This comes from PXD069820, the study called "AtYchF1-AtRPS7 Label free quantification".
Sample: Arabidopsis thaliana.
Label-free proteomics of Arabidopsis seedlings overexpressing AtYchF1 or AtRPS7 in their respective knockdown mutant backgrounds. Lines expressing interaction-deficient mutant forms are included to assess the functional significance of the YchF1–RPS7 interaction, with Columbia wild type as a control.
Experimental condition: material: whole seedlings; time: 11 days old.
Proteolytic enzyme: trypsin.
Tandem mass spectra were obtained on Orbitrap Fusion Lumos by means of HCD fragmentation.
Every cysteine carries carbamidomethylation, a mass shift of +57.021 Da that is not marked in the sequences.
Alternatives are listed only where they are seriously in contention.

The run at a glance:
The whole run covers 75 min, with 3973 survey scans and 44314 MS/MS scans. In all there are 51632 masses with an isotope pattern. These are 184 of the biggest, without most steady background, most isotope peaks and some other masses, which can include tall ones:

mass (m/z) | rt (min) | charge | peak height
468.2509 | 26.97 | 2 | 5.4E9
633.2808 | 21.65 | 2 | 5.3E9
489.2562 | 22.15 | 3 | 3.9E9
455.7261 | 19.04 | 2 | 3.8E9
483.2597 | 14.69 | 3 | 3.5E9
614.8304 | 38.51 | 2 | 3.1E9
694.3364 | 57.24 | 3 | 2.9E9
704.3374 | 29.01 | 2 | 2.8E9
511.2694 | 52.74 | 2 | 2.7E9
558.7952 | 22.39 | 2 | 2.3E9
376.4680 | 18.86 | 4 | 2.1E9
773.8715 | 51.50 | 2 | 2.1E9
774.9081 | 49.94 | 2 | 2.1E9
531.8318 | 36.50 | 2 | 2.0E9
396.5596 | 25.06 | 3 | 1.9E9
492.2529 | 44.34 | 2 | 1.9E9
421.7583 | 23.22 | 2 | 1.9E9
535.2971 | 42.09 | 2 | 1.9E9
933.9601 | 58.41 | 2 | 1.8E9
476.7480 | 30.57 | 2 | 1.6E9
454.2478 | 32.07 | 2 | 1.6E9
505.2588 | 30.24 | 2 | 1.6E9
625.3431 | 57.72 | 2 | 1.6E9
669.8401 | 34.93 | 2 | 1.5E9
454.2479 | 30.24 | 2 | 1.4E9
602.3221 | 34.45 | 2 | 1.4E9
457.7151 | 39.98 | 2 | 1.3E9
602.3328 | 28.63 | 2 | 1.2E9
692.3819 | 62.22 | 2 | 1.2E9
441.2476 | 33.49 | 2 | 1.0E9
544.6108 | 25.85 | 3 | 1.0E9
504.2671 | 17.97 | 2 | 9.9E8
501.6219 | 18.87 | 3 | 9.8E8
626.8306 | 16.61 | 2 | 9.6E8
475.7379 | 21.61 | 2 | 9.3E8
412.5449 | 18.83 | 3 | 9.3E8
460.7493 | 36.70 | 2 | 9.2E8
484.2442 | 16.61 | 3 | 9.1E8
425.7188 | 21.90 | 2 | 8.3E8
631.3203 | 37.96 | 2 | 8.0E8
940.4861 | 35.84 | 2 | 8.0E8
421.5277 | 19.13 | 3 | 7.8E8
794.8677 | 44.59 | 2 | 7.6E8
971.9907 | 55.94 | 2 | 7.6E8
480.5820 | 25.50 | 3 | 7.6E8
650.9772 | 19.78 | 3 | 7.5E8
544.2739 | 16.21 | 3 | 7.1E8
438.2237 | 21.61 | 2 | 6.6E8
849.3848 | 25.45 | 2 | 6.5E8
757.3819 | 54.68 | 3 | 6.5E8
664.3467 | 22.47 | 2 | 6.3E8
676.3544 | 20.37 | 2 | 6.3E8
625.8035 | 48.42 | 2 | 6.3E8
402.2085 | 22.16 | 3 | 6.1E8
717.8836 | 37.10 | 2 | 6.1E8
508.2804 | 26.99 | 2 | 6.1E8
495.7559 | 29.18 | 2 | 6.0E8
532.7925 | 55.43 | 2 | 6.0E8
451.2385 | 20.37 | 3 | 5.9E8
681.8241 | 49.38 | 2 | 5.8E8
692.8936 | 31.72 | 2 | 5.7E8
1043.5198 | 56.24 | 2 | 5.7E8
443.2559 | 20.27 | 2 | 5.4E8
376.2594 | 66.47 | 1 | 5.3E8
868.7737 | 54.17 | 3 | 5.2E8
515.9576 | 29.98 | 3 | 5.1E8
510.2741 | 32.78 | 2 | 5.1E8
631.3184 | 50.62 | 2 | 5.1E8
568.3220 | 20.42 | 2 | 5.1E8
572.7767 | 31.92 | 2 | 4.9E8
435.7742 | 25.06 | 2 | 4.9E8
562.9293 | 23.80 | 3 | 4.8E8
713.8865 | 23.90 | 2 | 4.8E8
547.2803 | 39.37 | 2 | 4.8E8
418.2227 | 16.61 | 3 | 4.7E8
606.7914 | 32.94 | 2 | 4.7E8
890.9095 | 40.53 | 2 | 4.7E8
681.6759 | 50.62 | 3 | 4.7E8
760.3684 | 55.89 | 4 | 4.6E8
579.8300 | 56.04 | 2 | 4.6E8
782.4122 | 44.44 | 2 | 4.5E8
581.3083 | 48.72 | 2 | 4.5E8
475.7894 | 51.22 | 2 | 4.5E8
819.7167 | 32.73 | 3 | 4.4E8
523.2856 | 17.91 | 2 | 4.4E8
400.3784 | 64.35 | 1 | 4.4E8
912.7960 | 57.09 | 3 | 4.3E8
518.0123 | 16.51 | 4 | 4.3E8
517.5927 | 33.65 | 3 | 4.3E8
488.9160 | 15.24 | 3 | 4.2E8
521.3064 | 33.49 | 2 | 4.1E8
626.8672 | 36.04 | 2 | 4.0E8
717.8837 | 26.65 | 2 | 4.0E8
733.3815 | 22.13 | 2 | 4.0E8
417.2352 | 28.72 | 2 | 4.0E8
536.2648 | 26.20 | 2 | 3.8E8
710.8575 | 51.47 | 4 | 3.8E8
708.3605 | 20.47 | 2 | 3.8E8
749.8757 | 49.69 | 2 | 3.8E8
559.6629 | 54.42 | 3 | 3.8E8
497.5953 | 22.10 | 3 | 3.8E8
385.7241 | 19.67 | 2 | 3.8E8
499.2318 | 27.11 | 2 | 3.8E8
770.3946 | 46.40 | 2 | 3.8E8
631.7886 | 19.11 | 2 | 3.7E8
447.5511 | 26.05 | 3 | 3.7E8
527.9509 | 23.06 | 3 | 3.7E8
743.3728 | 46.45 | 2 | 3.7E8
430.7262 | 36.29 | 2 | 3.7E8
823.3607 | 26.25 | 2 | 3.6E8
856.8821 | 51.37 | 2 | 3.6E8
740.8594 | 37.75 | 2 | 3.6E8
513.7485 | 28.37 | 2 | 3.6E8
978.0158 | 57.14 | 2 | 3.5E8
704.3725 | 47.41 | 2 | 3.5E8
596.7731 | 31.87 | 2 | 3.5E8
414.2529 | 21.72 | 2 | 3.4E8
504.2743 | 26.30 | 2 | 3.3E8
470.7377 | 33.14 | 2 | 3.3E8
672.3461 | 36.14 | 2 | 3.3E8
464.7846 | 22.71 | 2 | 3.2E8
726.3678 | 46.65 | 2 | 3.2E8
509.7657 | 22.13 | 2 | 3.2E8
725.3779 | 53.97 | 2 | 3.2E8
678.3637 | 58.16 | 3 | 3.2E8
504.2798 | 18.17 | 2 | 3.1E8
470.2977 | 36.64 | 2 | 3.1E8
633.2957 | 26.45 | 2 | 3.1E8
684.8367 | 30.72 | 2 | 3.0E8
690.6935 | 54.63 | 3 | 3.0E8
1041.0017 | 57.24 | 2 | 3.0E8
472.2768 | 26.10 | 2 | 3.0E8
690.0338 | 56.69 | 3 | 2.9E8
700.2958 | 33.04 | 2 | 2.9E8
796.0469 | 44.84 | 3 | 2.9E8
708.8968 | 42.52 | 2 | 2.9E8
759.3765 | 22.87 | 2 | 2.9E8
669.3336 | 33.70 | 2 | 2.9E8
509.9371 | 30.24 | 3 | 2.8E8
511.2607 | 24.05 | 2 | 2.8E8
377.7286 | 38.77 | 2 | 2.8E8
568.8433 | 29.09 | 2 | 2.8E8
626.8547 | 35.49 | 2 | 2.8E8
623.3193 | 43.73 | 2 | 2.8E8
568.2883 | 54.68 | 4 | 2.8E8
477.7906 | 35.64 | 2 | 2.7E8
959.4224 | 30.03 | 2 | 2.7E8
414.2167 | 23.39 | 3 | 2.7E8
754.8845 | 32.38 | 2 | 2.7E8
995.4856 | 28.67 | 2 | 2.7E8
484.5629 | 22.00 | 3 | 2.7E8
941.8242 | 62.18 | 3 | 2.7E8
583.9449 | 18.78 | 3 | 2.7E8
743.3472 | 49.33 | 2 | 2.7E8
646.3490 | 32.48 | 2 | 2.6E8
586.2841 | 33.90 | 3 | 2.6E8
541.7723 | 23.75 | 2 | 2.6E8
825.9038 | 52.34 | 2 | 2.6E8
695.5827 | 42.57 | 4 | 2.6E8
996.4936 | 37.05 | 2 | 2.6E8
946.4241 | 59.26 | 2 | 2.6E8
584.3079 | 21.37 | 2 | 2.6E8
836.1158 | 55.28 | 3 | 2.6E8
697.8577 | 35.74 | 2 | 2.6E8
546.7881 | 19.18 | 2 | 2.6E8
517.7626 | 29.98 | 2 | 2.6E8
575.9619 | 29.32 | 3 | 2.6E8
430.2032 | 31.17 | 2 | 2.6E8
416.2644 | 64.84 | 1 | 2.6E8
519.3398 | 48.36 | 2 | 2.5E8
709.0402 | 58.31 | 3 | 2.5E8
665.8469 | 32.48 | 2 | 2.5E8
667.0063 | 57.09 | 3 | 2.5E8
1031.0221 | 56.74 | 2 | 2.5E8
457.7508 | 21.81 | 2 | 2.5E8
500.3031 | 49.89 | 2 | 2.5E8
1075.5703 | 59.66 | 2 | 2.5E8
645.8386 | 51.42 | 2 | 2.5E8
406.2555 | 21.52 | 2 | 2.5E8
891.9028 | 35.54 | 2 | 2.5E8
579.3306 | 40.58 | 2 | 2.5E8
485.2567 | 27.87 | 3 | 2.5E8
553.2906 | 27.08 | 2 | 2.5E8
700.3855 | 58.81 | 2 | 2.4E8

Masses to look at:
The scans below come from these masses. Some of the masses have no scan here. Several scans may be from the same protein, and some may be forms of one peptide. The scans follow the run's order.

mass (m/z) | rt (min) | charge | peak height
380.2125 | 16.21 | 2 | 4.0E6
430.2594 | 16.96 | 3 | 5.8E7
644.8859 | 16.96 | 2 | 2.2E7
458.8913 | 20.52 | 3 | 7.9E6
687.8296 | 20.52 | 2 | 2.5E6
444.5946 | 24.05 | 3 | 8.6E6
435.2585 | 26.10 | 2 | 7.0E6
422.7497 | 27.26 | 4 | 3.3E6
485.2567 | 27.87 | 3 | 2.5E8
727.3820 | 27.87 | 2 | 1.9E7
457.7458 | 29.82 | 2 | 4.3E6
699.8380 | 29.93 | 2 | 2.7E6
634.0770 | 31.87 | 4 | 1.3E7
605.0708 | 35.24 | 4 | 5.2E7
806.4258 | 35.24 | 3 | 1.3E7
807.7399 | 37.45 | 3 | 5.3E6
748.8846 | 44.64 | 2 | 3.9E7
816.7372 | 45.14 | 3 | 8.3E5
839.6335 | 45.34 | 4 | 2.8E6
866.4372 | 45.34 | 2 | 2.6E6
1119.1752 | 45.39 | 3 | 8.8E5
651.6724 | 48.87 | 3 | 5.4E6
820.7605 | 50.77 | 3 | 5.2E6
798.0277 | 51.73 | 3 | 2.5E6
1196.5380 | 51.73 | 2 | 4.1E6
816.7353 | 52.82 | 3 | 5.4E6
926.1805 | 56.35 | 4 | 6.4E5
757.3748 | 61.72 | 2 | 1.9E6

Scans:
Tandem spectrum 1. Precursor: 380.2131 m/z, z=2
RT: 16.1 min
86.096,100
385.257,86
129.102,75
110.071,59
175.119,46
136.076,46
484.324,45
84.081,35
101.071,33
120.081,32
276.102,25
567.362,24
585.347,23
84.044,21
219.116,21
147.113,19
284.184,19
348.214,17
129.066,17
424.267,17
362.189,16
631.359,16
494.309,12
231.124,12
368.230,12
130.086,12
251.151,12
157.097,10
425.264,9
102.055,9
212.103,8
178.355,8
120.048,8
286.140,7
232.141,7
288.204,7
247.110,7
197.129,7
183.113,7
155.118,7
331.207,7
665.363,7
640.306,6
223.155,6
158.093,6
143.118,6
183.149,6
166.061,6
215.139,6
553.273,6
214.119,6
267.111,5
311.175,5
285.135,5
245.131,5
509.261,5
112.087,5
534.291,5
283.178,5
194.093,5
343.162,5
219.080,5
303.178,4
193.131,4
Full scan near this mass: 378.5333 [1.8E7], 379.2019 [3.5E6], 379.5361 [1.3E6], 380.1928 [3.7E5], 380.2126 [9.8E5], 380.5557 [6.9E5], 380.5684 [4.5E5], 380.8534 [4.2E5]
Marked peaks: 86.096 is immonium L/I; 385.257 is y_3+; 175.119 is y_1+; 484.324 is y_4+; 101.071 is a_2+; 276.102 is b_3+; 567.362 is y_5-CH4SO+; 348.214 is precursor-CH4SO++; 129.066 is b_2+; 631.359 is y_5+; 368.230 is y_3-NH3+; 212.103 is b_3-CH4SO+; 288.204 is y_2+; 158.093 is y_1-NH3+; 311.175 is b_4-CH4SO+; 112.087 is immonium R-NH3
Candidates, best first: {"GAM[Oxidation]VPIR": "99%"}
Source protein: S-adenosylmethionine synthase 1 (SAM1, P23686)

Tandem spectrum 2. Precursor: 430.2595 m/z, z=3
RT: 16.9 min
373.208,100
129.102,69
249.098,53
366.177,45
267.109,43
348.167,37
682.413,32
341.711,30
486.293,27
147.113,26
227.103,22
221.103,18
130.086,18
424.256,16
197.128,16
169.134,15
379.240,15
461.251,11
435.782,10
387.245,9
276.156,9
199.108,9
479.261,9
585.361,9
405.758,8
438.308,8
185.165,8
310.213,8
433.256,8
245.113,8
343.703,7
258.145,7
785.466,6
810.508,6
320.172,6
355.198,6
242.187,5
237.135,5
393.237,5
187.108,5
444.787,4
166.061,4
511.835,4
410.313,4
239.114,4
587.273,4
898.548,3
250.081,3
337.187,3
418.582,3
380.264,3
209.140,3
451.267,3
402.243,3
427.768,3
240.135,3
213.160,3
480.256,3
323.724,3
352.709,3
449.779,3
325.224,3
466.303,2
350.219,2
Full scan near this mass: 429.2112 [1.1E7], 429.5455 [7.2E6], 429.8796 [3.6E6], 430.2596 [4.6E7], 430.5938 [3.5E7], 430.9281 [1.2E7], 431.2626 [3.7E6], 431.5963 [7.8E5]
Marked peaks: 373.208 is y_3+; 129.102 is y_1-H2O+; 249.098 is b_2-H2O+; 366.177 is b_3+; 267.109 is b_2+; 348.167 is b_3-H2O+; 682.413 is y_6+; 341.711 is y_6++; 486.293 is y_4+; 147.113 is y_1+; 227.103 is internal PE; 130.086 is y_1-NH3+; 424.256 is precursor-H2O+++; 197.128 is internal PV; 169.134 is internal PV-CO; 461.251 is b_4-H2O+; 387.245 is y_10+++; 276.156 is y_2+; 199.108 is internal PE-CO; 479.261 is b_4+; 585.361 is y_5+; 405.758 is y_7++; 438.308 is internal VIKP; 185.165 is internal VI-CO; 310.213 is internal PVI; 343.703 is b_6-H2O++; 258.145 is y_2-H2O+; 785.466 is b_7-H2O+; 810.508 is y_7+; 355.198 is y_3-H2O+; 242.187 is internal IK; 237.135 is internal HV; 393.237 is b_7-H2O++; 187.108 is y_3++; 511.835 is y_9++; 239.114 is a_2+; 898.548 is b_8-H2O+; 209.140 is internal HV-CO; 451.267 is a_4+; 402.243 is b_7++; 240.135 is b_4++; 213.160 is internal VI; 352.709 is b_6++; 449.779 is b_8-H2O++; 325.224 is internal KPV; 350.219 is internal HVI
Candidates, best first: {"EHVIKPVIPEK": "99%"}
Source protein: S-adenosylmethionine synthase 1 (SAM1, P23686) (or a close relative)

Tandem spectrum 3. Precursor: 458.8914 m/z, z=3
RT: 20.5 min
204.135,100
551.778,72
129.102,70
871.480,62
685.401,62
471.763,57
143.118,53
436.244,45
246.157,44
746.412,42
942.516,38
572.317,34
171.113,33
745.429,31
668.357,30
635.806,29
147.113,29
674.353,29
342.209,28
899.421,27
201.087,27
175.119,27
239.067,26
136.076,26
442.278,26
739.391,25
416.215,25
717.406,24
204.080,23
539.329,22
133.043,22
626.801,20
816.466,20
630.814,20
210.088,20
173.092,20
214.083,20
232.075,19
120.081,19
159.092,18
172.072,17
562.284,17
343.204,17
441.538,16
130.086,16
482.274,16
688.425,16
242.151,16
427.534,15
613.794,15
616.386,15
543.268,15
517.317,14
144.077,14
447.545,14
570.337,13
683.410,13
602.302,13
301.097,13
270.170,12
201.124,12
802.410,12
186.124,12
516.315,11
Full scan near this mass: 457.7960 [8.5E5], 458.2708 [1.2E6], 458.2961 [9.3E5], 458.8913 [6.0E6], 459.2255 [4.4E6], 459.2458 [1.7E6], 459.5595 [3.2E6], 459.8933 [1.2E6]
Marked peaks: 204.135 is y_2+; 551.778 is y_9++; 129.102 is y_1-H2O+; 871.480 is y_7+; 685.401 is y_6+; 471.763 is y_8++; 436.244 is y_7++; 942.516 is y_8+; 572.317 is y_5+; 147.113 is y_1+; 416.215 is y_4+; 133.043 is immonium C(cam); 630.814 is y_11++; 159.092 is immonium W; 172.072 is b_2+; 343.204 is y_6++; 130.086 is y_1-NH3+; 482.274 is internal LRPD; 543.268 is y_9-NH3++; 144.077 is a_2+; 602.302 is y_10++; 186.124 is y_2-H2O+
Candidates, best first: {"NGTCAWLRPDGK": "99%"}
Source protein: S-adenosylmethionine synthase 1 (SAM1, P23686)

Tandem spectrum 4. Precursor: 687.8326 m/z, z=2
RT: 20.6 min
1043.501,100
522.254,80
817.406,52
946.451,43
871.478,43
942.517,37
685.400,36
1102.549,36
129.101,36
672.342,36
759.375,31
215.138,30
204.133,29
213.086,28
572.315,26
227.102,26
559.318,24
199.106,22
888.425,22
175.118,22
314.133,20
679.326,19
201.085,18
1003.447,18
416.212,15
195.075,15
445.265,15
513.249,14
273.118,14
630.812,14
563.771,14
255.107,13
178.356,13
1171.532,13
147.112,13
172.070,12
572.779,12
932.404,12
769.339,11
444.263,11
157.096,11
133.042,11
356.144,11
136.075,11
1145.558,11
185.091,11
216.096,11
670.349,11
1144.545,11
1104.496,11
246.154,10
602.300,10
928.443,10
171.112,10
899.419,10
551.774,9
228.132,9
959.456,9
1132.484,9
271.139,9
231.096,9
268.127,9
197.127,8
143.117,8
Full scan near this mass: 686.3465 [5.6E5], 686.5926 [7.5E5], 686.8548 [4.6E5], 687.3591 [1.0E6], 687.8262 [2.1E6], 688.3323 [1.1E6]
Same neutral mass as scan 3, in a different charge state and at about the same time. Shared peaks include scan 3's y_4+, y_5+, y_6+, y_7+, y_8+, y_9++, y_10++ and y_11++.
Marked peaks: 871.478 is y_7+; 942.517 is y_8+; 685.400 is y_6+; 1102.549 is y_9+; 129.101 is y_1-H2O+; 204.133 is y_2+; 572.315 is y_5+; 679.326 is precursor-NH3++; 416.212 is y_4+; 273.118 is b_3+; 630.812 is y_11++; 255.107 is b_3-H2O+; 1171.532 is b_10+; 147.112 is y_1+; 172.070 is b_2+; 133.042 is immonium C(cam); 602.300 is y_10++; 551.774 is y_9++; 959.456 is b_8+
Candidates, best first: {"NGTCAWLRPDGK": "99%"}
Source protein: S-adenosylmethionine synthase 1 (SAM1, P23686)

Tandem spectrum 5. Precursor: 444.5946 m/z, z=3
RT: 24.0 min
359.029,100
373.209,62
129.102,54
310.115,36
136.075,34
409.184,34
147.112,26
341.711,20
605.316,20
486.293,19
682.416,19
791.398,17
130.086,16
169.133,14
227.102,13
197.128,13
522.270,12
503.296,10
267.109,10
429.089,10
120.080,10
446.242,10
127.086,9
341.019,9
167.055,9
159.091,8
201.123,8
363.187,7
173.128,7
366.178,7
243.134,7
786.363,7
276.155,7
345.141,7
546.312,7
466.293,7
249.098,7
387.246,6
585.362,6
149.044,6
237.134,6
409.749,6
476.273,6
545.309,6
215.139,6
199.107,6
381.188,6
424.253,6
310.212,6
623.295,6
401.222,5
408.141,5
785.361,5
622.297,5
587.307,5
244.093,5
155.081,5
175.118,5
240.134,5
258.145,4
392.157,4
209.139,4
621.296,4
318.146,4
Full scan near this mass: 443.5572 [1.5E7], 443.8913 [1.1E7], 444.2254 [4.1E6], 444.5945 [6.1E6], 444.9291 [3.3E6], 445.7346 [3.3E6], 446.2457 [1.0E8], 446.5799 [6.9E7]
Relative to scan 2, the neutral mass is about 43.01 Da heavier. Shared peaks include that scan's y_1+, y_2+, y_3+, y_4+, y_5+, y_6+, y_6++ and y_10+++. Moved by the same mass: scan 2's b_2+ to 310.115, b_3+ to 409.184, b_4+ to 522.270.
Marked peaks: 373.209 is y_3+; 129.102 is y_1-H2O+; 310.115 is b_2+; 409.184 is b_3+; 147.112 is y_1+; 341.711 is y_6++; 486.293 is y_4+; 682.416 is y_6+; 130.086 is y_1-NH3+; 522.270 is b_4+; 276.155 is y_2+; 387.246 is y_10+++; 585.362 is y_5+; 381.188 is a_3+; 310.212 is internal PVI; 258.145 is y_2-H2O+
Candidates, best first: {"[Carbamyl]-EHVIKPVIPEK": "80%"}
Source protein: S-adenosylmethionine synthase 1 (SAM1, P23686) (or a close relative), if the peptide is right

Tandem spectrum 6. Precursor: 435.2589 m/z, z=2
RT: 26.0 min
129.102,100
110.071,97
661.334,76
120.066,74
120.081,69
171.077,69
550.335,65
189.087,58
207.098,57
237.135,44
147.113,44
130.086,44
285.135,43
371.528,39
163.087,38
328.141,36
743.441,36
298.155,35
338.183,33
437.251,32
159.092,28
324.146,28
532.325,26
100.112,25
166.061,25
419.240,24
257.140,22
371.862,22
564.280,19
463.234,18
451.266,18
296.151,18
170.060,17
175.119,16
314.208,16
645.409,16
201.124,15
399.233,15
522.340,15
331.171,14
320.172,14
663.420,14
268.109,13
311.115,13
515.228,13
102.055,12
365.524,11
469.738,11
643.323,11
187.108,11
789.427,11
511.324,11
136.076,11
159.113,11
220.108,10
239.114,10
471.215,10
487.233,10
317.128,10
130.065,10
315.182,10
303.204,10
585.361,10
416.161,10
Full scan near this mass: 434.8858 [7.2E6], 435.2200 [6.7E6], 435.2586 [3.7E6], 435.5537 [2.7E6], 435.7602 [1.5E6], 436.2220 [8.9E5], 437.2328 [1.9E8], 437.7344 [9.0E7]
Marked peaks: 110.071 is immonium H; 120.066 is y_1+; 550.335 is b_5+; 189.087 is y_2-H2O+; 207.098 is y_2+; 237.135 is b_2+; 338.183 is b_3+; 437.251 is b_4+; 419.240 is b_4-H2O+; 451.266 is internal HTVL; 314.208 is internal TVL; 645.409 is b_6-H2O+; 522.340 is a_5+; 320.172 is b_3-H2O+; 663.420 is b_6+; 102.055 is y_1-H2O+
Candidates, best first: {"VHTVLIST": "99%"}
Source protein: S-adenosylmethionine synthase 1 (SAM1, P23686) (or a close relative)

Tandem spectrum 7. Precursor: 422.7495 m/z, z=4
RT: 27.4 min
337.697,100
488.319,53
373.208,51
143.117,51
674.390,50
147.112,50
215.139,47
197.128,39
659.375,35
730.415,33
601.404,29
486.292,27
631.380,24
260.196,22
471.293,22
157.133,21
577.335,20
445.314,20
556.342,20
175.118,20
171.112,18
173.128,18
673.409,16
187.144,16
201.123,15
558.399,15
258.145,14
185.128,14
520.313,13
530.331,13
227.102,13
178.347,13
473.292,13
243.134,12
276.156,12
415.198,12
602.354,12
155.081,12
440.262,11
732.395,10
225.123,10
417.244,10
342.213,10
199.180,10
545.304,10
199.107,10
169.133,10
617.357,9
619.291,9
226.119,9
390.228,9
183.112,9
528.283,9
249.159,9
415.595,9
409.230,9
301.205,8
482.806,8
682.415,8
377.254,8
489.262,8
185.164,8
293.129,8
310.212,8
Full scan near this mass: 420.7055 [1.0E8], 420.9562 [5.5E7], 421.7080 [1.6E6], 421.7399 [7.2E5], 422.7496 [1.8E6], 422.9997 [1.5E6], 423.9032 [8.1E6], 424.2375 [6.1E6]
Marked peaks: 373.208 is y_3+; 147.112 is y_1+; 486.292 is y_4+; 201.123 is a_2+; 258.145 is y_2-H2O+; 276.156 is y_2+; 682.415 is y_6+
Candidates, best first: {"DLK[Carbamyl]EHVIKPVIPEK": "25%", "[Carbamyl]-DLKEHVIKPVIPEK": "5%"}
Source protein: S-adenosylmethionine synthase 1 (SAM1, P23686) (or a close relative), if the peptide is right

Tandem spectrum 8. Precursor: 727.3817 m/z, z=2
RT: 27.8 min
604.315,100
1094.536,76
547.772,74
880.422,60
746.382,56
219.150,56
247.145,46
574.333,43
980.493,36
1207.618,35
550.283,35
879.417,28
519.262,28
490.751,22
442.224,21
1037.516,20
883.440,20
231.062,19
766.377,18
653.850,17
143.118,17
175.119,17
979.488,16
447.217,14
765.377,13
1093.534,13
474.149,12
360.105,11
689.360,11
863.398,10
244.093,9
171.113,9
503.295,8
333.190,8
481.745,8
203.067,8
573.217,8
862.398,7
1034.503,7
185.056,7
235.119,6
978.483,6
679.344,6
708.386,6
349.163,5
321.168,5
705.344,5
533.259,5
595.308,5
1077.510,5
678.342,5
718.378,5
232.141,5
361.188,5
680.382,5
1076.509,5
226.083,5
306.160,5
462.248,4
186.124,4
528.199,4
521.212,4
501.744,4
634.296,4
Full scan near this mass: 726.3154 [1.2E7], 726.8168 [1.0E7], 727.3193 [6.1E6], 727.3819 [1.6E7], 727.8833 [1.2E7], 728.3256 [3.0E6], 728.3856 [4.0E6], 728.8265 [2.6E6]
Marked peaks: 604.315 is y_13++; 1094.536 is y_12+; 547.772 is y_12++; 746.382 is y_8+; 219.150 is a_2+; 247.145 is b_2+; 574.333 is y_6+; 980.493 is y_10+; 1207.618 is y_13+; 519.262 is y_11++; 490.751 is y_10++; 442.224 is y_9++; 1037.516 is y_11+; 883.440 is y_9+; 653.850 is y_14++; 143.118 is internal IG-CO; 175.119 is y_1+; 689.360 is y_7+; 244.093 is internal GDA; 171.113 is internal IG; 503.295 is y_5+; 333.190 is y_3+; 481.745 is y_10-H2O++; 235.119 is internal PH; 708.386 is b_7+; 349.163 is internal GGPH; 595.308 is y_13-H2O++; 1077.510 is y_12-NH3+; 718.378 is precursor-H2O++; 232.141 is y_2+
Candidates, best first: {"FVIGGPHGDAGLTGR": "99%"}
Source protein: S-adenosylmethionine synthase 1 (SAM1, P23686) (or a close relative)
Likely interfering peptide: DDENVNSQPFMR [z=2] - 231.062 is b_2+; 306.160 is y_2+; 360.105 is b_3+; 474.149 is b_4+; 550.283 is y_4+; 573.217 is b_5+; 678.342 is y_5+; 765.377 is y_6+; 879.417 is y_7+; 978.483 is y_8+

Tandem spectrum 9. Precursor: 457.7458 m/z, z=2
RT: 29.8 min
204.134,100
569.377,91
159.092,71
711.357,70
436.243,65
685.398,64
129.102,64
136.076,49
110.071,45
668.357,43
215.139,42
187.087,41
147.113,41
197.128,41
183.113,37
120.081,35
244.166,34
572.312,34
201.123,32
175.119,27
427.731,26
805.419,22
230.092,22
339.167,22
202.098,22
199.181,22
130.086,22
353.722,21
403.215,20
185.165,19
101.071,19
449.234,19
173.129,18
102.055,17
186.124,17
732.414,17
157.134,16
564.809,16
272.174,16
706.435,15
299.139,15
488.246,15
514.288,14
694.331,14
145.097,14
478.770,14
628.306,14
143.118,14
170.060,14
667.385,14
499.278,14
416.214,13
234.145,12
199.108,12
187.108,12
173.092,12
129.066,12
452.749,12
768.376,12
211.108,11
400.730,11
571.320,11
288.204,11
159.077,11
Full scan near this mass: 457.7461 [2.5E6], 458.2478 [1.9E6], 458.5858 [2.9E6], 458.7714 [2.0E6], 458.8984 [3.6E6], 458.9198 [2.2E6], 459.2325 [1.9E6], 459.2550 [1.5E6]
Relative to scan 4, this peptide measures about 460.17 Da lighter. Recurring here: scan 4's y_1+, y_2+, y_4+, y_5+ and y_6+. Moved by the same mass: that scan's b_8+ to 499.278 (b_3+ here), b_10+ to 711.357 (b_5+ here).
Marked peaks: 204.134 is y_2+; 159.092 is immonium W; 711.357 is b_5+; 685.398 is y_6+; 129.102 is y_1-H2O+; 147.113 is y_1+; 572.312 is y_5+; 230.092 is b_1+; 202.098 is a_1+; 130.086 is y_1-NH3+; 449.234 is precursor-NH3++; 186.124 is y_2-H2O+; 694.331 is b_5-NH3+; 667.385 is y_6-H2O+; 499.278 is b_3+; 416.214 is y_4+; 187.108 is y_2-NH3+; 768.376 is b_6+
Candidates, best first: {"[Carbamyl]-WLRPDGK": "85%"}
Source protein: S-adenosylmethionine synthase 1 (SAM1, P23686) (or a close relative)

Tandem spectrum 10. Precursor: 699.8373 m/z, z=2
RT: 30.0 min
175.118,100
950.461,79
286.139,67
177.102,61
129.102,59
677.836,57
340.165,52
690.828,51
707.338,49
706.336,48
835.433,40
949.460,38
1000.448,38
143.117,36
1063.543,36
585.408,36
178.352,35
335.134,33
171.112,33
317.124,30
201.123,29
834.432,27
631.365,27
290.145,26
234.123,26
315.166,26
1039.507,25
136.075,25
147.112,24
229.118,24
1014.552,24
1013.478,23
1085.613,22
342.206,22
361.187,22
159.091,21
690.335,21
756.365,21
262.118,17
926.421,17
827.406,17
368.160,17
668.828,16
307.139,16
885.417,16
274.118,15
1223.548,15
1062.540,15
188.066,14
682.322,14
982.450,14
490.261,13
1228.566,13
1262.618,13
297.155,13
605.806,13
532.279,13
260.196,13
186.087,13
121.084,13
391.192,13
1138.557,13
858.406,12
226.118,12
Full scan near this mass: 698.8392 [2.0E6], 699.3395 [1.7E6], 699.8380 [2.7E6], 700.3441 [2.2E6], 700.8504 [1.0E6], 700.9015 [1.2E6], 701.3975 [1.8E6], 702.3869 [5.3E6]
Marked peaks: 286.139 is b_3+; 690.828 is precursor-H2O++; 1000.448 is y_9+; 143.117 is a_2+; 171.112 is b_2+; 201.123 is y_2-H2O+; 136.075 is immonium Y; 885.417 is y_8+; 1228.566 is y_11+
Candidates, best first: {"GLDIDTAGHHYTV": "90%"}
Source protein: ATPase 1, plasma membrane-type (AHA1, P20649)

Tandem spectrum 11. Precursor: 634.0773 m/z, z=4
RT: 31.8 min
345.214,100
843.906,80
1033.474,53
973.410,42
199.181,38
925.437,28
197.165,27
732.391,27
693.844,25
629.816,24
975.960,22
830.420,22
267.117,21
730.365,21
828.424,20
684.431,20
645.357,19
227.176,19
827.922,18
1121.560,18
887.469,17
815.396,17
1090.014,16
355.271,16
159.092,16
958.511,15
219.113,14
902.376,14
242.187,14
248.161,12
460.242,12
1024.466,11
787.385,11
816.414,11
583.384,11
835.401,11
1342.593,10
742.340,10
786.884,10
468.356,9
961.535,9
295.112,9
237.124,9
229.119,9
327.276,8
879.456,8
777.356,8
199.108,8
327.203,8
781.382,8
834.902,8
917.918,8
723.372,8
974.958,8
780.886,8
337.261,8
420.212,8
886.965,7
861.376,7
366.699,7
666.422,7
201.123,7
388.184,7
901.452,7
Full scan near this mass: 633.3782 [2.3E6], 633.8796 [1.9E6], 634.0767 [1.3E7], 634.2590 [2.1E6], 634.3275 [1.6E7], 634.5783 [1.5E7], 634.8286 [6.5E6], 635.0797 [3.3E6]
Marked peaks: 345.214 is y_3+; 843.906 is y_18++; 1033.474 is y_21++; 199.181 is internal II-CO; 925.437 is y_19++; 732.391 is y_7+; 693.844 is y_15++; 629.816 is y_13++; 975.960 is y_20++; 730.365 is b_22+++; 828.424 is b_17++ M+1; 684.431 is b_6+; 645.357 is y_6+; 227.176 is internal II; 827.922 is b_17++; 1121.560 is y_12+; 815.396 is y_17++; 1090.014 is y_22++; 355.271 is b_3+; 159.092 is immonium W; 219.113 is internal AF; 242.187 is b_2+; 248.161 is y_2+; 460.242 is y_4+; 1024.466 is y_21-H2O++; 787.385 is y_16++ M+1; 583.384 is b_5+; 835.401 is y_18-H2O++ M+1; 786.884 is y_16++; 468.356 is b_4+; 961.535 is b_9+; 229.119 is internal ID; 327.276 is a_3+; 879.456 is y_8+; 199.108 is internal PT; 327.203 is y_3-H2O+; 834.902 is y_18-H2O++; 337.261 is b_3-H2O+; 420.212 is y_13+++; 366.699 is y_7++; 666.422 is b_6-H2O+; 201.123 is internal ID-CO; 388.184 is internal SGKD; 901.452 is b_18++
Candidates, best first: {"KIIIDTYGGWGAHGGGAFSGKDPTK": "99%"}
Source protein: S-adenosylmethionine synthase 1 (SAM1, P23686) (or a close relative)

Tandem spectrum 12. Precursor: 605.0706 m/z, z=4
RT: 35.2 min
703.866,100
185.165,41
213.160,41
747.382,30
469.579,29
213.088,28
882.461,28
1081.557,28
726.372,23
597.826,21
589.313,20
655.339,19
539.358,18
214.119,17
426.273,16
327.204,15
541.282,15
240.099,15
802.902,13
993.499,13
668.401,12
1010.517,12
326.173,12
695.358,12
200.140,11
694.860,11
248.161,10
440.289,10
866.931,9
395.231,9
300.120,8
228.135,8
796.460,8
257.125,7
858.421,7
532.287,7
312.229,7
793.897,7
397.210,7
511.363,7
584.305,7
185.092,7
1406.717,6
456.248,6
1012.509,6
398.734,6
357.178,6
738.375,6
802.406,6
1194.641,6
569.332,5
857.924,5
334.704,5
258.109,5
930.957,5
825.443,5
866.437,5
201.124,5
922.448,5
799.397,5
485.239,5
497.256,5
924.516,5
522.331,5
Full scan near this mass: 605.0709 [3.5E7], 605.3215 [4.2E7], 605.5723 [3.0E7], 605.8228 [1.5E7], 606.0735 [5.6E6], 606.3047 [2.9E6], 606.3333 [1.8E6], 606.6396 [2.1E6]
Marked peaks: 703.866 is y_13++; 185.165 is a_2+; 213.160 is b_2+; 747.382 is y_14++; 469.579 is y_13+++; 213.088 is internal PD; 882.461 is y_8+; 1081.557 is y_10+; 726.372 is y_6+; 597.826 is y_11++; 589.313 is y_5+; 655.339 is y_12++; 539.358 is b_5+; 214.119 is internal VN; 426.273 is b_4+; 327.204 is internal LVN; 541.282 is y_10++; 240.099 is internal EQ-H2O; 802.902 is y_15-NH3++; 993.499 is y_9-NH3+; 668.401 is b_6+; 1010.517 is y_9+; 326.173 is internal PDI; 695.358 is y_13-NH3++; 200.140 is internal NI-CO; 694.860 is y_13-H2O++; 248.161 is y_2+; 440.289 is internal LVNI; 866.931 is y_16-NH3++; 395.231 is y_3+; 300.120 is internal SPD; 228.135 is internal NI; 796.460 is b_7+; 257.125 is internal QQ; 532.287 is y_4+; 312.229 is b_3+; 397.210 is internal PDIA; 511.363 is a_5+; 185.092 is internal SP; 1406.717 is y_13+; 456.248 is internal VNIE; 357.178 is internal NIE; 738.375 is y_14-H2O++; 802.406 is y_15-H2O++; 1194.641 is y_11+; 258.109 is internal EQ; 930.957 is y_17-H2O++; 825.443 is y_7+; 866.437 is y_16-H2O++; 485.239 is internal NIEQ; 497.256 is y_9-NH3++; 924.516 is b_8+; 522.331 is b_5-NH3+
Candidates, best first: {"VLVNIEQQSPDIAQGVHGHFTK": "99%"}
Source protein: S-adenosylmethionine synthase 1 (SAM1, P23686) (or a close relative)

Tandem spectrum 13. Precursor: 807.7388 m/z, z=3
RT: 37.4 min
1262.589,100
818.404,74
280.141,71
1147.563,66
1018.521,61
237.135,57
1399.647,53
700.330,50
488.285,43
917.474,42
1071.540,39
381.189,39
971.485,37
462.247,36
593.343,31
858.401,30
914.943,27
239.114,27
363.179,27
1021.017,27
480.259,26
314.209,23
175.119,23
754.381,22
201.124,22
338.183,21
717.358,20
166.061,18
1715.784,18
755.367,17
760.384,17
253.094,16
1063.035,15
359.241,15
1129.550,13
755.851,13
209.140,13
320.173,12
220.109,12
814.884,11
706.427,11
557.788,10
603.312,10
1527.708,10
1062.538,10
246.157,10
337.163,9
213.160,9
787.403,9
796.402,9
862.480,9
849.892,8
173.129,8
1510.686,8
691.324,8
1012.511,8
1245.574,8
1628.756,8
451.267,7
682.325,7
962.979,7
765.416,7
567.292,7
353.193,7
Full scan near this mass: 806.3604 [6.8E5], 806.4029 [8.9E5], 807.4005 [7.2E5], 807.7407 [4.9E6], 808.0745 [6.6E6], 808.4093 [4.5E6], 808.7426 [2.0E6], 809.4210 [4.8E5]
Marked peaks: 1262.589 is y_11+; 818.404 is y_7+; 280.141 is b_2+; 1147.563 is y_10+; 1018.521 is y_9+; 1399.647 is y_12+; 700.330 is y_12++; 488.285 is y_4+; 917.474 is y_8+; 1071.540 is y_19++; 381.189 is b_3+; 971.485 is y_17++; 462.247 is b_4-H2O+; 593.343 is b_5+; 858.401 is y_15++; 914.943 is y_16++; 239.114 is internal HT; 363.179 is b_3-H2O+; 1021.017 is y_18++; 480.259 is b_4+; 314.209 is internal TVL; 175.119 is y_1+; 201.124 is internal TV; 338.183 is internal HTV; 717.358 is y_6+; 1715.784 is y_15+; 760.384 is y_20+++; 253.094 is internal HD; 1063.035 is y_19-NH3++; 359.241 is y_3+; 1129.550 is y_10-H2O+; 755.851 is y_13-NH3++; 320.173 is internal HTV-H2O; 814.884 is y_14++; 706.427 is b_6+; 603.312 is y_5+; 1527.708 is y_13+; 1062.538 is y_19-H2O++; 246.157 is y_2+; 213.160 is internal VL; 849.892 is y_15-NH3++; 173.129 is internal TV-CO; 1510.686 is y_13-NH3+; 691.324 is y_12-H2O++; 1012.511 is y_18-NH3++; 1245.574 is y_11-NH3+; 1628.756 is y_14+; 451.267 is internal HTVL; 353.193 is a_3+
Candidates, best first: {"[Carbamyl]-VHTVLISTQHDETVTNDEIAR": "85%"}
Source protein: S-adenosylmethionine synthase 1 (SAM1, P23686) (or a close relative)

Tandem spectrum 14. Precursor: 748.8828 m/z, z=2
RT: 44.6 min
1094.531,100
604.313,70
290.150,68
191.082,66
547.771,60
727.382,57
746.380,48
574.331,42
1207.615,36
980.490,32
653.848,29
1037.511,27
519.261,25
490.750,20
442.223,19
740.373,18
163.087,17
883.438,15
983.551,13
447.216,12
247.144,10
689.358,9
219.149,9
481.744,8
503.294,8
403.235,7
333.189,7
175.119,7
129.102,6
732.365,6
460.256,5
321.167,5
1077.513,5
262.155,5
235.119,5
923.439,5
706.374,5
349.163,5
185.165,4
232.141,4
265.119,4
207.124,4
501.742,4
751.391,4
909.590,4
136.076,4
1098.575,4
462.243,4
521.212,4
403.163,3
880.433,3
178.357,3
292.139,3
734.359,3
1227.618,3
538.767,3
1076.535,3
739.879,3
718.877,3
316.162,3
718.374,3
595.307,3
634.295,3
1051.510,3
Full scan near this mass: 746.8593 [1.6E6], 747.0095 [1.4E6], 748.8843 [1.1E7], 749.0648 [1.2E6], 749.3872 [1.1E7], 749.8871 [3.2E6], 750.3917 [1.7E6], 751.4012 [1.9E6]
Against scan 8, this peptide measures about 43.00 Da heavier. The peaks in common include that scan's y_10++, y_11+, y_11++, y_12+, y_12++, y_13+, y_13++ and y_14++. Moved by the same mass: scan 8's b_2+ to 290.150, b_7+ to 751.391.
Marked peaks: 1094.531 is y_12+; 604.313 is y_13++; 290.150 is b_2+; 191.082 is b_1+; 547.771 is y_12++; 746.380 is y_8+; 574.331 is y_6+; 1207.615 is y_13+; 980.490 is y_10+; 653.848 is y_14++; 1037.511 is y_11+; 519.261 is y_11++; 490.750 is y_10++; 442.223 is y_9++; 740.373 is precursor-NH3++; 163.087 is a_1+; 883.438 is y_9+; 689.358 is y_7+; 481.744 is y_10-H2O++; 503.294 is y_5+; 403.235 is b_3+; 333.189 is y_3+; 175.119 is y_1+; 460.256 is b_4+; 1077.513 is y_12-NH3+; 262.155 is a_2+; 235.119 is internal PH; 923.439 is b_9+; 349.163 is internal GGPH; 232.141 is y_2+; 207.124 is internal PH-CO; 751.391 is b_7+; 292.139 is internal GPH; 538.767 is y_12-H2O++; 739.879 is precursor-H2O++; 316.162 is y_3-NH3+; 595.307 is y_13-H2O++
Candidates, best first: {"[Carbamyl]-FVIGGPHGDAGLTGR": "90%"}
Source protein: S-adenosylmethionine synthase 1 (SAM1, P23686) (or a close relative)

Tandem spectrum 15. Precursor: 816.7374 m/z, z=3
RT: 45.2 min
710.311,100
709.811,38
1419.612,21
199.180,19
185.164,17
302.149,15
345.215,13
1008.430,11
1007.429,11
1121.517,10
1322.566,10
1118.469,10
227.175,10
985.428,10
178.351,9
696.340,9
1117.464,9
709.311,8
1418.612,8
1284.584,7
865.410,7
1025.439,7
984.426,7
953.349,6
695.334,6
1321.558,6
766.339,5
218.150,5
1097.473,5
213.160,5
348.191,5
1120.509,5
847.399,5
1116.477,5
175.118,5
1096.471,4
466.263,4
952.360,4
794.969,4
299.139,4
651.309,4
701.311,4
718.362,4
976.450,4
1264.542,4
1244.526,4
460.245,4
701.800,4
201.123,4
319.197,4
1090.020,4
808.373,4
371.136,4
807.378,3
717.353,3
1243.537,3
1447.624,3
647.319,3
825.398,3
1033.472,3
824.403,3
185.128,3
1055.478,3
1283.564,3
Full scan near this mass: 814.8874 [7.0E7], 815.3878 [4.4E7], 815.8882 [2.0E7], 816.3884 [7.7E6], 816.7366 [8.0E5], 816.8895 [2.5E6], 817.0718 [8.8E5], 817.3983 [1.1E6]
Marked peaks: 199.180 is a_2+; 345.215 is y_3+; 227.175 is b_2+; 1284.584 is y_13-NH3+; 865.410 is y_18++; 651.309 is y_13++; 460.245 is y_4+; 808.373 is y_16++
Candidates, best first: {"IIIDTYGGWGAHGGGAFSGK[Carbamyl]DPTK": "25%"}
Source protein: S-adenosylmethionine synthase 1 (SAM1, P23686) (or a close relative), if the peptide is right

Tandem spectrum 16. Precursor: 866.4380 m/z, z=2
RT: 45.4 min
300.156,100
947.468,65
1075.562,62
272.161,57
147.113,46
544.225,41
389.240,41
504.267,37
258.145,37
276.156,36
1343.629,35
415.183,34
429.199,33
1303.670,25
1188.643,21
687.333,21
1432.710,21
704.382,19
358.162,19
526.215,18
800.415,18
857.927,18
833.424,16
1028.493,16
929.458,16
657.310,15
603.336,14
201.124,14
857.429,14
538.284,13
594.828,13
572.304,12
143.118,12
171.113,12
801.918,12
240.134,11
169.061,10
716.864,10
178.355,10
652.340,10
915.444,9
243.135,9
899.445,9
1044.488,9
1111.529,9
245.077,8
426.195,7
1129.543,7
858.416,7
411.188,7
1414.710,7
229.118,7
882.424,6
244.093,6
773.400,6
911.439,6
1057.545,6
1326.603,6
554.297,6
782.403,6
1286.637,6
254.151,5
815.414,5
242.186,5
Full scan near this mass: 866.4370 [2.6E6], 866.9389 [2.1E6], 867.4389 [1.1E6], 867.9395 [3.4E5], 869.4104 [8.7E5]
Marked peaks: 300.156 is b_3+; 947.468 is y_8+; 1075.562 is y_9+; 272.161 is a_3+; 147.113 is y_1+; 544.225 is b_5+; 389.240 is y_3+; 504.267 is y_4+; 258.145 is y_2-H2O+; 276.156 is y_2+; 1343.629 is b_12+; 415.183 is internal GLED; 429.199 is b_4+; 1303.670 is y_11+; 1188.643 is y_10+; 1432.710 is y_12+; 704.382 is y_6+; 358.162 is internal LED; 526.215 is b_5-H2O+; 857.927 is precursor-NH3++; 833.424 is y_7+; 1028.493 is b_9+; 929.458 is y_8-H2O+; 657.310 is b_6+; 603.336 is y_5+; 201.124 is internal TV; 857.429 is precursor-H2O++; 538.284 is y_9++; 594.828 is y_10++; 143.118 is internal GL-CO; 171.113 is internal GL; 801.918 is y_14++; 169.061 is b_2-H2O+; 716.864 is y_12++; 652.340 is y_11++; 243.135 is internal LE; 899.445 is b_8+; 1111.529 is b_10-H2O+; 245.077 is internal ED; 1129.543 is b_10+; 411.188 is b_4-H2O+; 1414.710 is y_12-H2O+; 229.118 is internal DI; 882.424 is b_8-NH3+; 244.093 is internal NE; 773.400 is y_13++; 1057.545 is y_9-H2O+; 1326.603 is b_12-NH3+; 1286.637 is y_11-NH3+; 815.414 is y_7-H2O+; 242.186 is internal IK
Candidates, best first: {"[Acetyl]-SGLEDIKNETVDLEK": "99%"}
Source protein: ATPase 1, plasma membrane-type (AHA1, P20649)

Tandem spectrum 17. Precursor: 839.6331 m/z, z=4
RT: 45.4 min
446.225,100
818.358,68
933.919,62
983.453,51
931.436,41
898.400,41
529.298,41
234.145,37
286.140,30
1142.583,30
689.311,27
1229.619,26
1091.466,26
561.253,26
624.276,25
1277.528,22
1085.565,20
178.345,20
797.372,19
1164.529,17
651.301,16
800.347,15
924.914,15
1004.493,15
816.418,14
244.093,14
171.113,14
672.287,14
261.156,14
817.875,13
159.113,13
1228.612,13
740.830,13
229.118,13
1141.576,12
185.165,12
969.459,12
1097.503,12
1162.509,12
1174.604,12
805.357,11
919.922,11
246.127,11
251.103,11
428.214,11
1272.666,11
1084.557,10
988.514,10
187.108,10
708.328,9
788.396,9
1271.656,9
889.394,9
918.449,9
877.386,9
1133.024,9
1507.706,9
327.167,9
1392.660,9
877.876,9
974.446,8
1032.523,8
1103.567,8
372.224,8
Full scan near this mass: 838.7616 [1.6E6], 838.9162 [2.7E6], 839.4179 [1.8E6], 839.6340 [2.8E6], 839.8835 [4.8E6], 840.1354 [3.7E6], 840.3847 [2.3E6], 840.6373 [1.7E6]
Marked peaks: 446.225 is y_4+; 818.358 is y_7+; 933.919 is b_17++; 983.453 is b_18++; 931.436 is y_8+; 898.400 is b_16++; 234.145 is y_2+; 286.140 is internal DAV; 689.311 is y_6+; 1091.466 is y_9+; 561.253 is y_5+; 624.276 is b_6+; 1277.528 is y_11+; 797.372 is b_14++; 800.347 is y_7-H2O+; 924.914 is b_17-H2O++; 244.093 is internal NE; 171.113 is internal AV; 672.287 is y_6-NH3+; 817.875 is y_29++++; 159.113 is a_2+; 740.830 is b_13++; 229.118 is internal LD; 1097.503 is b_20++; 1162.509 is y_10+; 428.214 is y_4-H2O+; 187.108 is b_2+; 889.394 is b_16-H2O++; 1133.024 is b_21++; 974.446 is b_18-H2O++
Candidates, best first: {"SVNEGHPDKLCDQISDAVLDACLEQDPDSK": "99%"}
Source protein: S-adenosylmethionine synthase 1 (SAM1, P23686) (or a close relative)

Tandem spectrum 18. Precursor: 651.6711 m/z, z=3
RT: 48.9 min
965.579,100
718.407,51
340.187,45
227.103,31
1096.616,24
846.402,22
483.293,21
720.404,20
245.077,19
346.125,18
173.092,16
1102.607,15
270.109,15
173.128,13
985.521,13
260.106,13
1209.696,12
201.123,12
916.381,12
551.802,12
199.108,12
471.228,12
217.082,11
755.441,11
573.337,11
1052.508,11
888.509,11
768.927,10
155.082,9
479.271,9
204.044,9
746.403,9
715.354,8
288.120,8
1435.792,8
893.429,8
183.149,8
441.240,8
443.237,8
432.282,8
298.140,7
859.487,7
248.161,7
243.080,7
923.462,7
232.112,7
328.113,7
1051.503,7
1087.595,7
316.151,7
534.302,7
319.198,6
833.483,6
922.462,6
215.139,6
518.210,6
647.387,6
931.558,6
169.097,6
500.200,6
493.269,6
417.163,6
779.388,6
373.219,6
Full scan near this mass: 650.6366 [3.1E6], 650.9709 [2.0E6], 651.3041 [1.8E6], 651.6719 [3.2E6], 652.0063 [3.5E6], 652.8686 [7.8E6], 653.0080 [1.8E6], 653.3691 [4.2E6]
Marked peaks: 965.579 is y_9+; 718.407 is y_13++; 340.187 is internal PEL; 1096.616 is y_10+; 483.293 is y_9++; 346.125 is internal TDE; 173.092 is b_2+; 270.109 is b_3-H2O+; 1209.696 is y_11+; 471.228 is internal PELM; 755.441 is y_7+; 768.927 is y_14++; 155.082 is b_2-H2O+; 288.120 is b_3+; 1435.792 is y_13+; 432.282 is y_4+; 248.161 is y_2+; 328.113 is internal TDE-H2O; 534.302 is internal PLSHV; 319.198 is y_3+; 518.210 is b_5+; 647.387 is internal PLSHVL; 500.200 is b_5-H2O+; 417.163 is b_4+
Candidates, best first: {"ATDETPELMPLSHVLATK": "99%"}
Source protein: S-adenosylmethionine synthase 1 (SAM1, P23686) (or a close relative)

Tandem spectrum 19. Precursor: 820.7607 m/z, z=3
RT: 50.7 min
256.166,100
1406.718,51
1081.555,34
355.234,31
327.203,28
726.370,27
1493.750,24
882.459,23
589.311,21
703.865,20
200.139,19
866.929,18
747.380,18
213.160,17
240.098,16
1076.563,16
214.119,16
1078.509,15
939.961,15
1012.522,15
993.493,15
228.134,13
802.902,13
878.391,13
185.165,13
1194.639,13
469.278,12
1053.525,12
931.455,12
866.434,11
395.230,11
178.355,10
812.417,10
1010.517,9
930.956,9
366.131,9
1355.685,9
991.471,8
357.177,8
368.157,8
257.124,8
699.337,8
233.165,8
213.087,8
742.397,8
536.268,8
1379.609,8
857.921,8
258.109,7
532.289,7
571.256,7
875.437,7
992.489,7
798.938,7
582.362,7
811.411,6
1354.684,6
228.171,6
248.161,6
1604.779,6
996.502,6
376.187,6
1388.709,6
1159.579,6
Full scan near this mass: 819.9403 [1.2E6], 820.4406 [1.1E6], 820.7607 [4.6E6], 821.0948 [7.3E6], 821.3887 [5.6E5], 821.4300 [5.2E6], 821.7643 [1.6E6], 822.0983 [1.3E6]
Against scan 12, the neutral mass is about 43.01 Da heavier. The peaks in common include that scan's y_6+, y_8+, y_9+, y_10+, y_11+, y_13+, y_13++ and y_14++. Shifted by that mass: scan 12's b_2+ to 256.166, b_3+ to 355.234, b_4+ to 469.278, b_5+ to 582.362.
Marked peaks: 256.166 is b_2+; 1406.718 is y_13+; 1081.555 is y_10+; 355.234 is b_3+; 327.203 is internal LVN; 726.370 is y_6+; 1493.750 is y_14+; 882.459 is y_8+; 589.311 is y_5+; 703.865 is y_13++; 200.139 is internal NI-CO; 866.929 is y_16-NH3++; 747.380 is y_14++; 213.160 is internal LV; 240.098 is internal EQ-H2O; 214.119 is internal VN; 939.961 is y_17++; 993.493 is y_9-NH3+; 228.134 is internal NI; 802.902 is y_15-NH3++; 185.165 is internal LV-CO; 1194.639 is y_11+; 469.278 is b_4+; 1053.525 is y_19++; 931.455 is y_17-NH3++; 866.434 is y_16-H2O++; 395.230 is y_3+; 1010.517 is y_9+; 930.956 is y_17-H2O++; 357.177 is internal NIE; 257.124 is internal QQ; 213.087 is internal PD; 258.109 is internal EQ; 532.289 is y_4+; 875.437 is y_16++; 582.362 is b_5+; 811.411 is y_15++; 228.171 is a_2+; 248.161 is y_2+; 1604.779 is y_15-NH3+; 996.502 is y_18++; 1388.709 is y_13-H2O+
Candidates, best first: {"[Carbamyl]-VLVNIEQQSPDIAQGVHGHFTK": "85%"}
Source protein: S-adenosylmethionine synthase 1 (SAM1, P23686) (or a close relative)

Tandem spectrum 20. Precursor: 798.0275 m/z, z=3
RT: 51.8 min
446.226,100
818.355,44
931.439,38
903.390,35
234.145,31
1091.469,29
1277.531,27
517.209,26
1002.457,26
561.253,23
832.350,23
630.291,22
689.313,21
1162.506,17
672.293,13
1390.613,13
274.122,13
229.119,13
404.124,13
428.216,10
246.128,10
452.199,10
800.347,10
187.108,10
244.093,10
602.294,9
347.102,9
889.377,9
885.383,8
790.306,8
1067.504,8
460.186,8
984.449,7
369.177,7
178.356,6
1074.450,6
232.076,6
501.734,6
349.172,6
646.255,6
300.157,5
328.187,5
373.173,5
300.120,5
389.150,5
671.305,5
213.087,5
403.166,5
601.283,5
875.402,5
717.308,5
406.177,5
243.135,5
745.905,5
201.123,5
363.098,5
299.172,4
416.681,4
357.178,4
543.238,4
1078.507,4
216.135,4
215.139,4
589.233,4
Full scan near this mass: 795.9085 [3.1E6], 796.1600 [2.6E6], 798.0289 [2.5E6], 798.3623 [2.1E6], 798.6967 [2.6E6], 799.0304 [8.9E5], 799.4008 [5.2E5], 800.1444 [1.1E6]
Relative to scan 17, this peptide measures about 963.44 Da lighter. The peaks in common include that scan's y_4+, y_5+, y_6+, y_7+, y_8+, y_9+, y_10+ and y_11+.
Marked peaks: 446.226 is y_4+; 818.355 is y_7+; 931.439 is y_8+; 903.390 is b_8+; 234.145 is y_2+; 1091.469 is y_9+; 1277.531 is y_11+; 517.209 is b_4+; 1002.457 is b_9+; 561.253 is y_5+; 832.350 is b_7+; 630.291 is b_5+; 689.313 is y_6+; 1162.506 is y_10+; 1390.613 is y_12+; 274.122 is b_2+; 229.119 is internal LD; 404.124 is internal CDQ; 428.216 is y_4-H2O+; 246.128 is a_2+; 800.347 is y_7-H2O+; 244.093 is internal DQ; 602.294 is a_5+; 347.102 is internal DAC; 885.383 is b_8-H2O+; 460.186 is internal LDAC; 984.449 is b_9-H2O+; 1074.450 is y_9-NH3+; 232.076 is internal AC; 349.172 is y_3+; 300.157 is internal LDA; 328.187 is internal VLD; 373.173 is internal SDAV; 300.120 is internal PDS; 389.150 is b_3+; 671.305 is y_6-H2O+; 213.087 is internal DP; 403.166 is internal CLE; 243.135 is internal LE; 201.123 is internal IS; 357.178 is internal DQI; 543.238 is y_5-H2O+; 216.135 is y_2-H2O+; 215.139 is internal LE-CO
Candidates, best first: {"LCDQISDAVLDACLEQDPDSK": "99%"}
Source protein: S-adenosylmethionine synthase 1 (SAM1, P23686) (or a close relative)

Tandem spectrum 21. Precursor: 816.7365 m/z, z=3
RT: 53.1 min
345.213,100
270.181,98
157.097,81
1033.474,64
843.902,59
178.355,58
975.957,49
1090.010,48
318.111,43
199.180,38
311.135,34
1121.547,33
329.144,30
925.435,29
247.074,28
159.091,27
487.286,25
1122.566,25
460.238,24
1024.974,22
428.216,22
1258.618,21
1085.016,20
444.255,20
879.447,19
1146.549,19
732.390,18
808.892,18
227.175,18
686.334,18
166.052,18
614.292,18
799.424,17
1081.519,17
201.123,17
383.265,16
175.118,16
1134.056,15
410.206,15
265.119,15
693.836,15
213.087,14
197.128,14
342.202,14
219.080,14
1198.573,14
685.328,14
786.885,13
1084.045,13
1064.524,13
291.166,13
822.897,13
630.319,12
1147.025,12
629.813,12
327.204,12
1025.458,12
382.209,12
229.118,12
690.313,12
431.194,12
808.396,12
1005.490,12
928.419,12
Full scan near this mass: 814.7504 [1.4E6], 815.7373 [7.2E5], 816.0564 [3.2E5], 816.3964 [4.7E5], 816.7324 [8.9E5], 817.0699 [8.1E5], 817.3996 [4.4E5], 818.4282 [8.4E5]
Against scan 11, this peptide measures about 85.09 Da lighter. The peaks in common include that scan's y_13++, y_15++, y_16++, y_18++, y_19++, y_20++, y_21++ and y_22++. Shifted by that mass: scan 11's b_2+ to 157.097 (b_1+ here), b_3+ to 270.181 (b_2+ here), b_4+ to 383.265 (b_3+ here).
Marked peaks: 345.213 is y_3+; 270.181 is b_2+; 157.097 is b_1+; 1033.474 is y_21++; 843.902 is y_18++; 975.957 is y_20++; 1090.010 is y_22++; 199.180 is internal II-CO; 1121.547 is y_12+; 925.435 is y_19++; 159.091 is immonium W; 460.238 is y_4+; 1024.974 is y_21-NH3++; 1258.618 is y_13+; 879.447 is y_8+; 1146.549 is y_23++; 732.390 is y_7+; 227.175 is internal II; 201.123 is internal ID-CO; 383.265 is b_3+; 265.119 is internal TY; 693.836 is y_15++; 213.087 is internal DP; 342.202 is internal IID; 685.328 is y_15-NH3++; 786.885 is y_16++; 1064.524 is y_11+; 630.319 is y_13++ M+1; 629.813 is y_13++; 327.204 is y_3-H2O+; 229.118 is internal ID
Candidates, best first: {"[Carbamyl]-IIIDTYGGWGAHGGGAFSGKDPTK": "75%"}
Source protein: S-adenosylmethionine synthase 1 (SAM1, P23686) (or a close relative), if the peptide is right

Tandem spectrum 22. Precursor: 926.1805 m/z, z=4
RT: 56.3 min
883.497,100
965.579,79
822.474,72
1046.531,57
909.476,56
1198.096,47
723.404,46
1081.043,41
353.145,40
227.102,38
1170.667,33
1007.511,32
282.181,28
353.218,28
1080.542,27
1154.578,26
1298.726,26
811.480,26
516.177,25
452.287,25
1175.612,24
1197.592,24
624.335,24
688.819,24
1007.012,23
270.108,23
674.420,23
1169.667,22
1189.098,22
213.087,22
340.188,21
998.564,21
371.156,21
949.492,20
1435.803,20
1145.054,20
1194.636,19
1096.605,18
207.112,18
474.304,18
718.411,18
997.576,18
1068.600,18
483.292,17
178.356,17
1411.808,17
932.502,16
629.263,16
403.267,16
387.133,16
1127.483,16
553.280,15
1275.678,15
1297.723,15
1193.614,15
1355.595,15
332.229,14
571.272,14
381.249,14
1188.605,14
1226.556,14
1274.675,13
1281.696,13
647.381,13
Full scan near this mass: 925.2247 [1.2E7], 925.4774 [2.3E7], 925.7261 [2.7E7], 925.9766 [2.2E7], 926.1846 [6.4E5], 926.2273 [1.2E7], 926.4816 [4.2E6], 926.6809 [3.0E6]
Compared with scan 18, this peptide measures about 1748.70 Da heavier. The peaks in common include that scan's y_9+, y_9++, y_10+, y_13+ and y_13++.
Marked peaks: 965.579 is y_9+; 516.177 is b_4+; 1435.803 is y_13+; 1096.605 is y_10+; 718.411 is y_13++; 483.292 is y_9++; 629.263 is b_5+; 387.133 is b_3+
Candidates, best first: {"CPEEIGAGDQGHMFGYATDETPELMPLSHVLATK": "60%"}
Source protein: S-adenosylmethionine synthase 1 (SAM1, P23686), if the peptide is right
Likely interfering peptide: APIAVGDVVPDGTISFFDENDQLQTASVHSLAAGKK [z=4] - 282.181 is b_3+; 332.229 is y_3+; 353.218 is b_4+; 403.267 is y_4+; 452.287 is b_5+; 474.304 is y_5+; 624.335 is b_7+; 674.420 is y_7+; 723.404 is b_8+; 811.480 is y_8+; 822.474 is b_9+; 997.576 is y_10+; 1169.667 is y_12+; 1297.723 is y_13+

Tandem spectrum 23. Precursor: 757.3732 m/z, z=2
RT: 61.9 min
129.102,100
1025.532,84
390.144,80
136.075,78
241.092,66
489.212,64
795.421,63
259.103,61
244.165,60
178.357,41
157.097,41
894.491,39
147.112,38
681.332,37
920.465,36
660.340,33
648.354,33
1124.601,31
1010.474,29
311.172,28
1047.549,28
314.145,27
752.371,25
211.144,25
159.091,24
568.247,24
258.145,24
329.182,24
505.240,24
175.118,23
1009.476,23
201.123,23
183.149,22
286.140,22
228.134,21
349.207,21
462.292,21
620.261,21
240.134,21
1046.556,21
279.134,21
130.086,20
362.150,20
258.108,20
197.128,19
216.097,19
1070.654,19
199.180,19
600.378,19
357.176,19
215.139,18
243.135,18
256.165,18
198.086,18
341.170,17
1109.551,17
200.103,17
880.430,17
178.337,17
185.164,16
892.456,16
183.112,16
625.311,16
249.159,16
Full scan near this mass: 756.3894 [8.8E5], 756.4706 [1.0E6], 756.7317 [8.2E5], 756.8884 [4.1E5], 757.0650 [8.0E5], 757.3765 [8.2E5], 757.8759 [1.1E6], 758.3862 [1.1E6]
Marked peaks: 129.102 is y_1-H2O+; 1025.532 is y_9+; 390.144 is b_3+; 241.092 is b_2-H2O+; 489.212 is b_4+; 795.421 is y_7+; 259.103 is b_2+; 894.491 is y_8+; 147.112 is y_1+; 648.354 is y_6+; 1124.601 is y_10+; 349.207 is y_3+; 462.292 is y_4+; 130.086 is y_1-NH3+; 362.150 is a_3+
Candidates, best first: {"[Carbamyl]-TNMVMVFGEITTK": "90%"}
Source protein: S-adenosylmethionine synthase 1 (SAM1, P23686) (or a close relative)

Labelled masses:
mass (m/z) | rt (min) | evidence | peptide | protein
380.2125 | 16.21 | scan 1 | GAM[Oxidation]VPIR | SAM1
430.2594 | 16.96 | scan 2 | EHVIKPVIPEK | SAM1 (or a close relative)
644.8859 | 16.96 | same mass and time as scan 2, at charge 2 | EHVIKPVIPEK | SAM1 (or a close relative)
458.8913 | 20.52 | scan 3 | NGTCAWLRPDGK | SAM1
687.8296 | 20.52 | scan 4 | NGTCAWLRPDGK | SAM1
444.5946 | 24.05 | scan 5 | [Carbamyl]-EHVIKPVIPEK (uncertain) | SAM1 (or a close relative), if the peptide is right
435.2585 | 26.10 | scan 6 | VHTVLIST | SAM1 (or a close relative)
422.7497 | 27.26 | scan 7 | DLK[Carbamyl]EHVIKPVIPEK (only a guess) | SAM1 (or a close relative), if the peptide is right
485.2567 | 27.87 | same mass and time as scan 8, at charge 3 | FVIGGPHGDAGLTGR | SAM1 (or a close relative)
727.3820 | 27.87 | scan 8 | FVIGGPHGDAGLTGR | SAM1 (or a close relative)
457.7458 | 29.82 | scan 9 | [Carbamyl]-WLRPDGK | SAM1 (or a close relative)
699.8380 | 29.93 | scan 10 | GLDIDTAGHHYTV | AHA1
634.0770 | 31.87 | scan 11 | KIIIDTYGGWGAHGGGAFSGKDPTK | SAM1 (or a close relative)
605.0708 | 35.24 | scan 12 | VLVNIEQQSPDIAQGVHGHFTK | SAM1 (or a close relative)
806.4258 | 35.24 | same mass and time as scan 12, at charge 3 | VLVNIEQQSPDIAQGVHGHFTK | SAM1 (or a close relative)
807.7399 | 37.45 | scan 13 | [Carbamyl]-VHTVLISTQHDETVTNDEIAR | SAM1 (or a close relative)
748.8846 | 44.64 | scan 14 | [Carbamyl]-FVIGGPHGDAGLTGR | SAM1 (or a close relative)
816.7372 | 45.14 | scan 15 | IIIDTYGGWGAHGGGAFSGK[Carbamyl]DPTK (only a guess) | SAM1 (or a close relative), if the peptide is right
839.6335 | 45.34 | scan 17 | SVNEGHPDKLCDQISDAVLDACLEQDPDSK | SAM1 (or a close relative)
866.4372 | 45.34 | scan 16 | [Acetyl]-SGLEDIKNETVDLEK | AHA1
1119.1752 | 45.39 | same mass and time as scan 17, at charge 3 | SVNEGHPDKLCDQISDAVLDACLEQDPDSK | SAM1 (or a close relative)
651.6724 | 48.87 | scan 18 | ATDETPELMPLSHVLATK | SAM1 (or a close relative)
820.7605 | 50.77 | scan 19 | [Carbamyl]-VLVNIEQQSPDIAQGVHGHFTK | SAM1 (or a close relative)
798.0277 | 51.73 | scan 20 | LCDQISDAVLDACLEQDPDSK | SAM1 (or a close relative)
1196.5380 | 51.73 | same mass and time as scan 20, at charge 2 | LCDQISDAVLDACLEQDPDSK | SAM1 (or a close relative)
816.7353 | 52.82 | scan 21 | [Carbamyl]-IIIDTYGGWGAHGGGAFSGKDPTK (uncertain) | SAM1 (or a close relative), if the peptide is right
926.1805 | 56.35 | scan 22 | CPEEIGAGDQGHMFGYATDETPELMPLSHVLATK (uncertain) | SAM1, if the peptide is right
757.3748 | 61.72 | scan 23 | [Carbamyl]-TNMVMVFGEITTK | SAM1 (or a close relative)

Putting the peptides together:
- Scans 1, 2, 3, 4, 6, 8, 9, 11, 12, 13, 14, 17, 18, 19, 20 and 23: 13 peptides of S-adenosylmethionine synthase 1 (SAM1, P23686). These scans cover residues 10-39, 48-60, 92-113, 130-147, 158-169, 181-208, 212-222 and 238-277 of its 393 residues. 11 of the peptides could also come from a close relative. Scans 5, 7, 15, 21 and 22 may belong here too.
- Scans 10 and 16: 2 peptides of ATPase 1, plasma membrane-type (AHA1, P20649). These scans cover residues 2-16 and 937-949 of its 949 residues.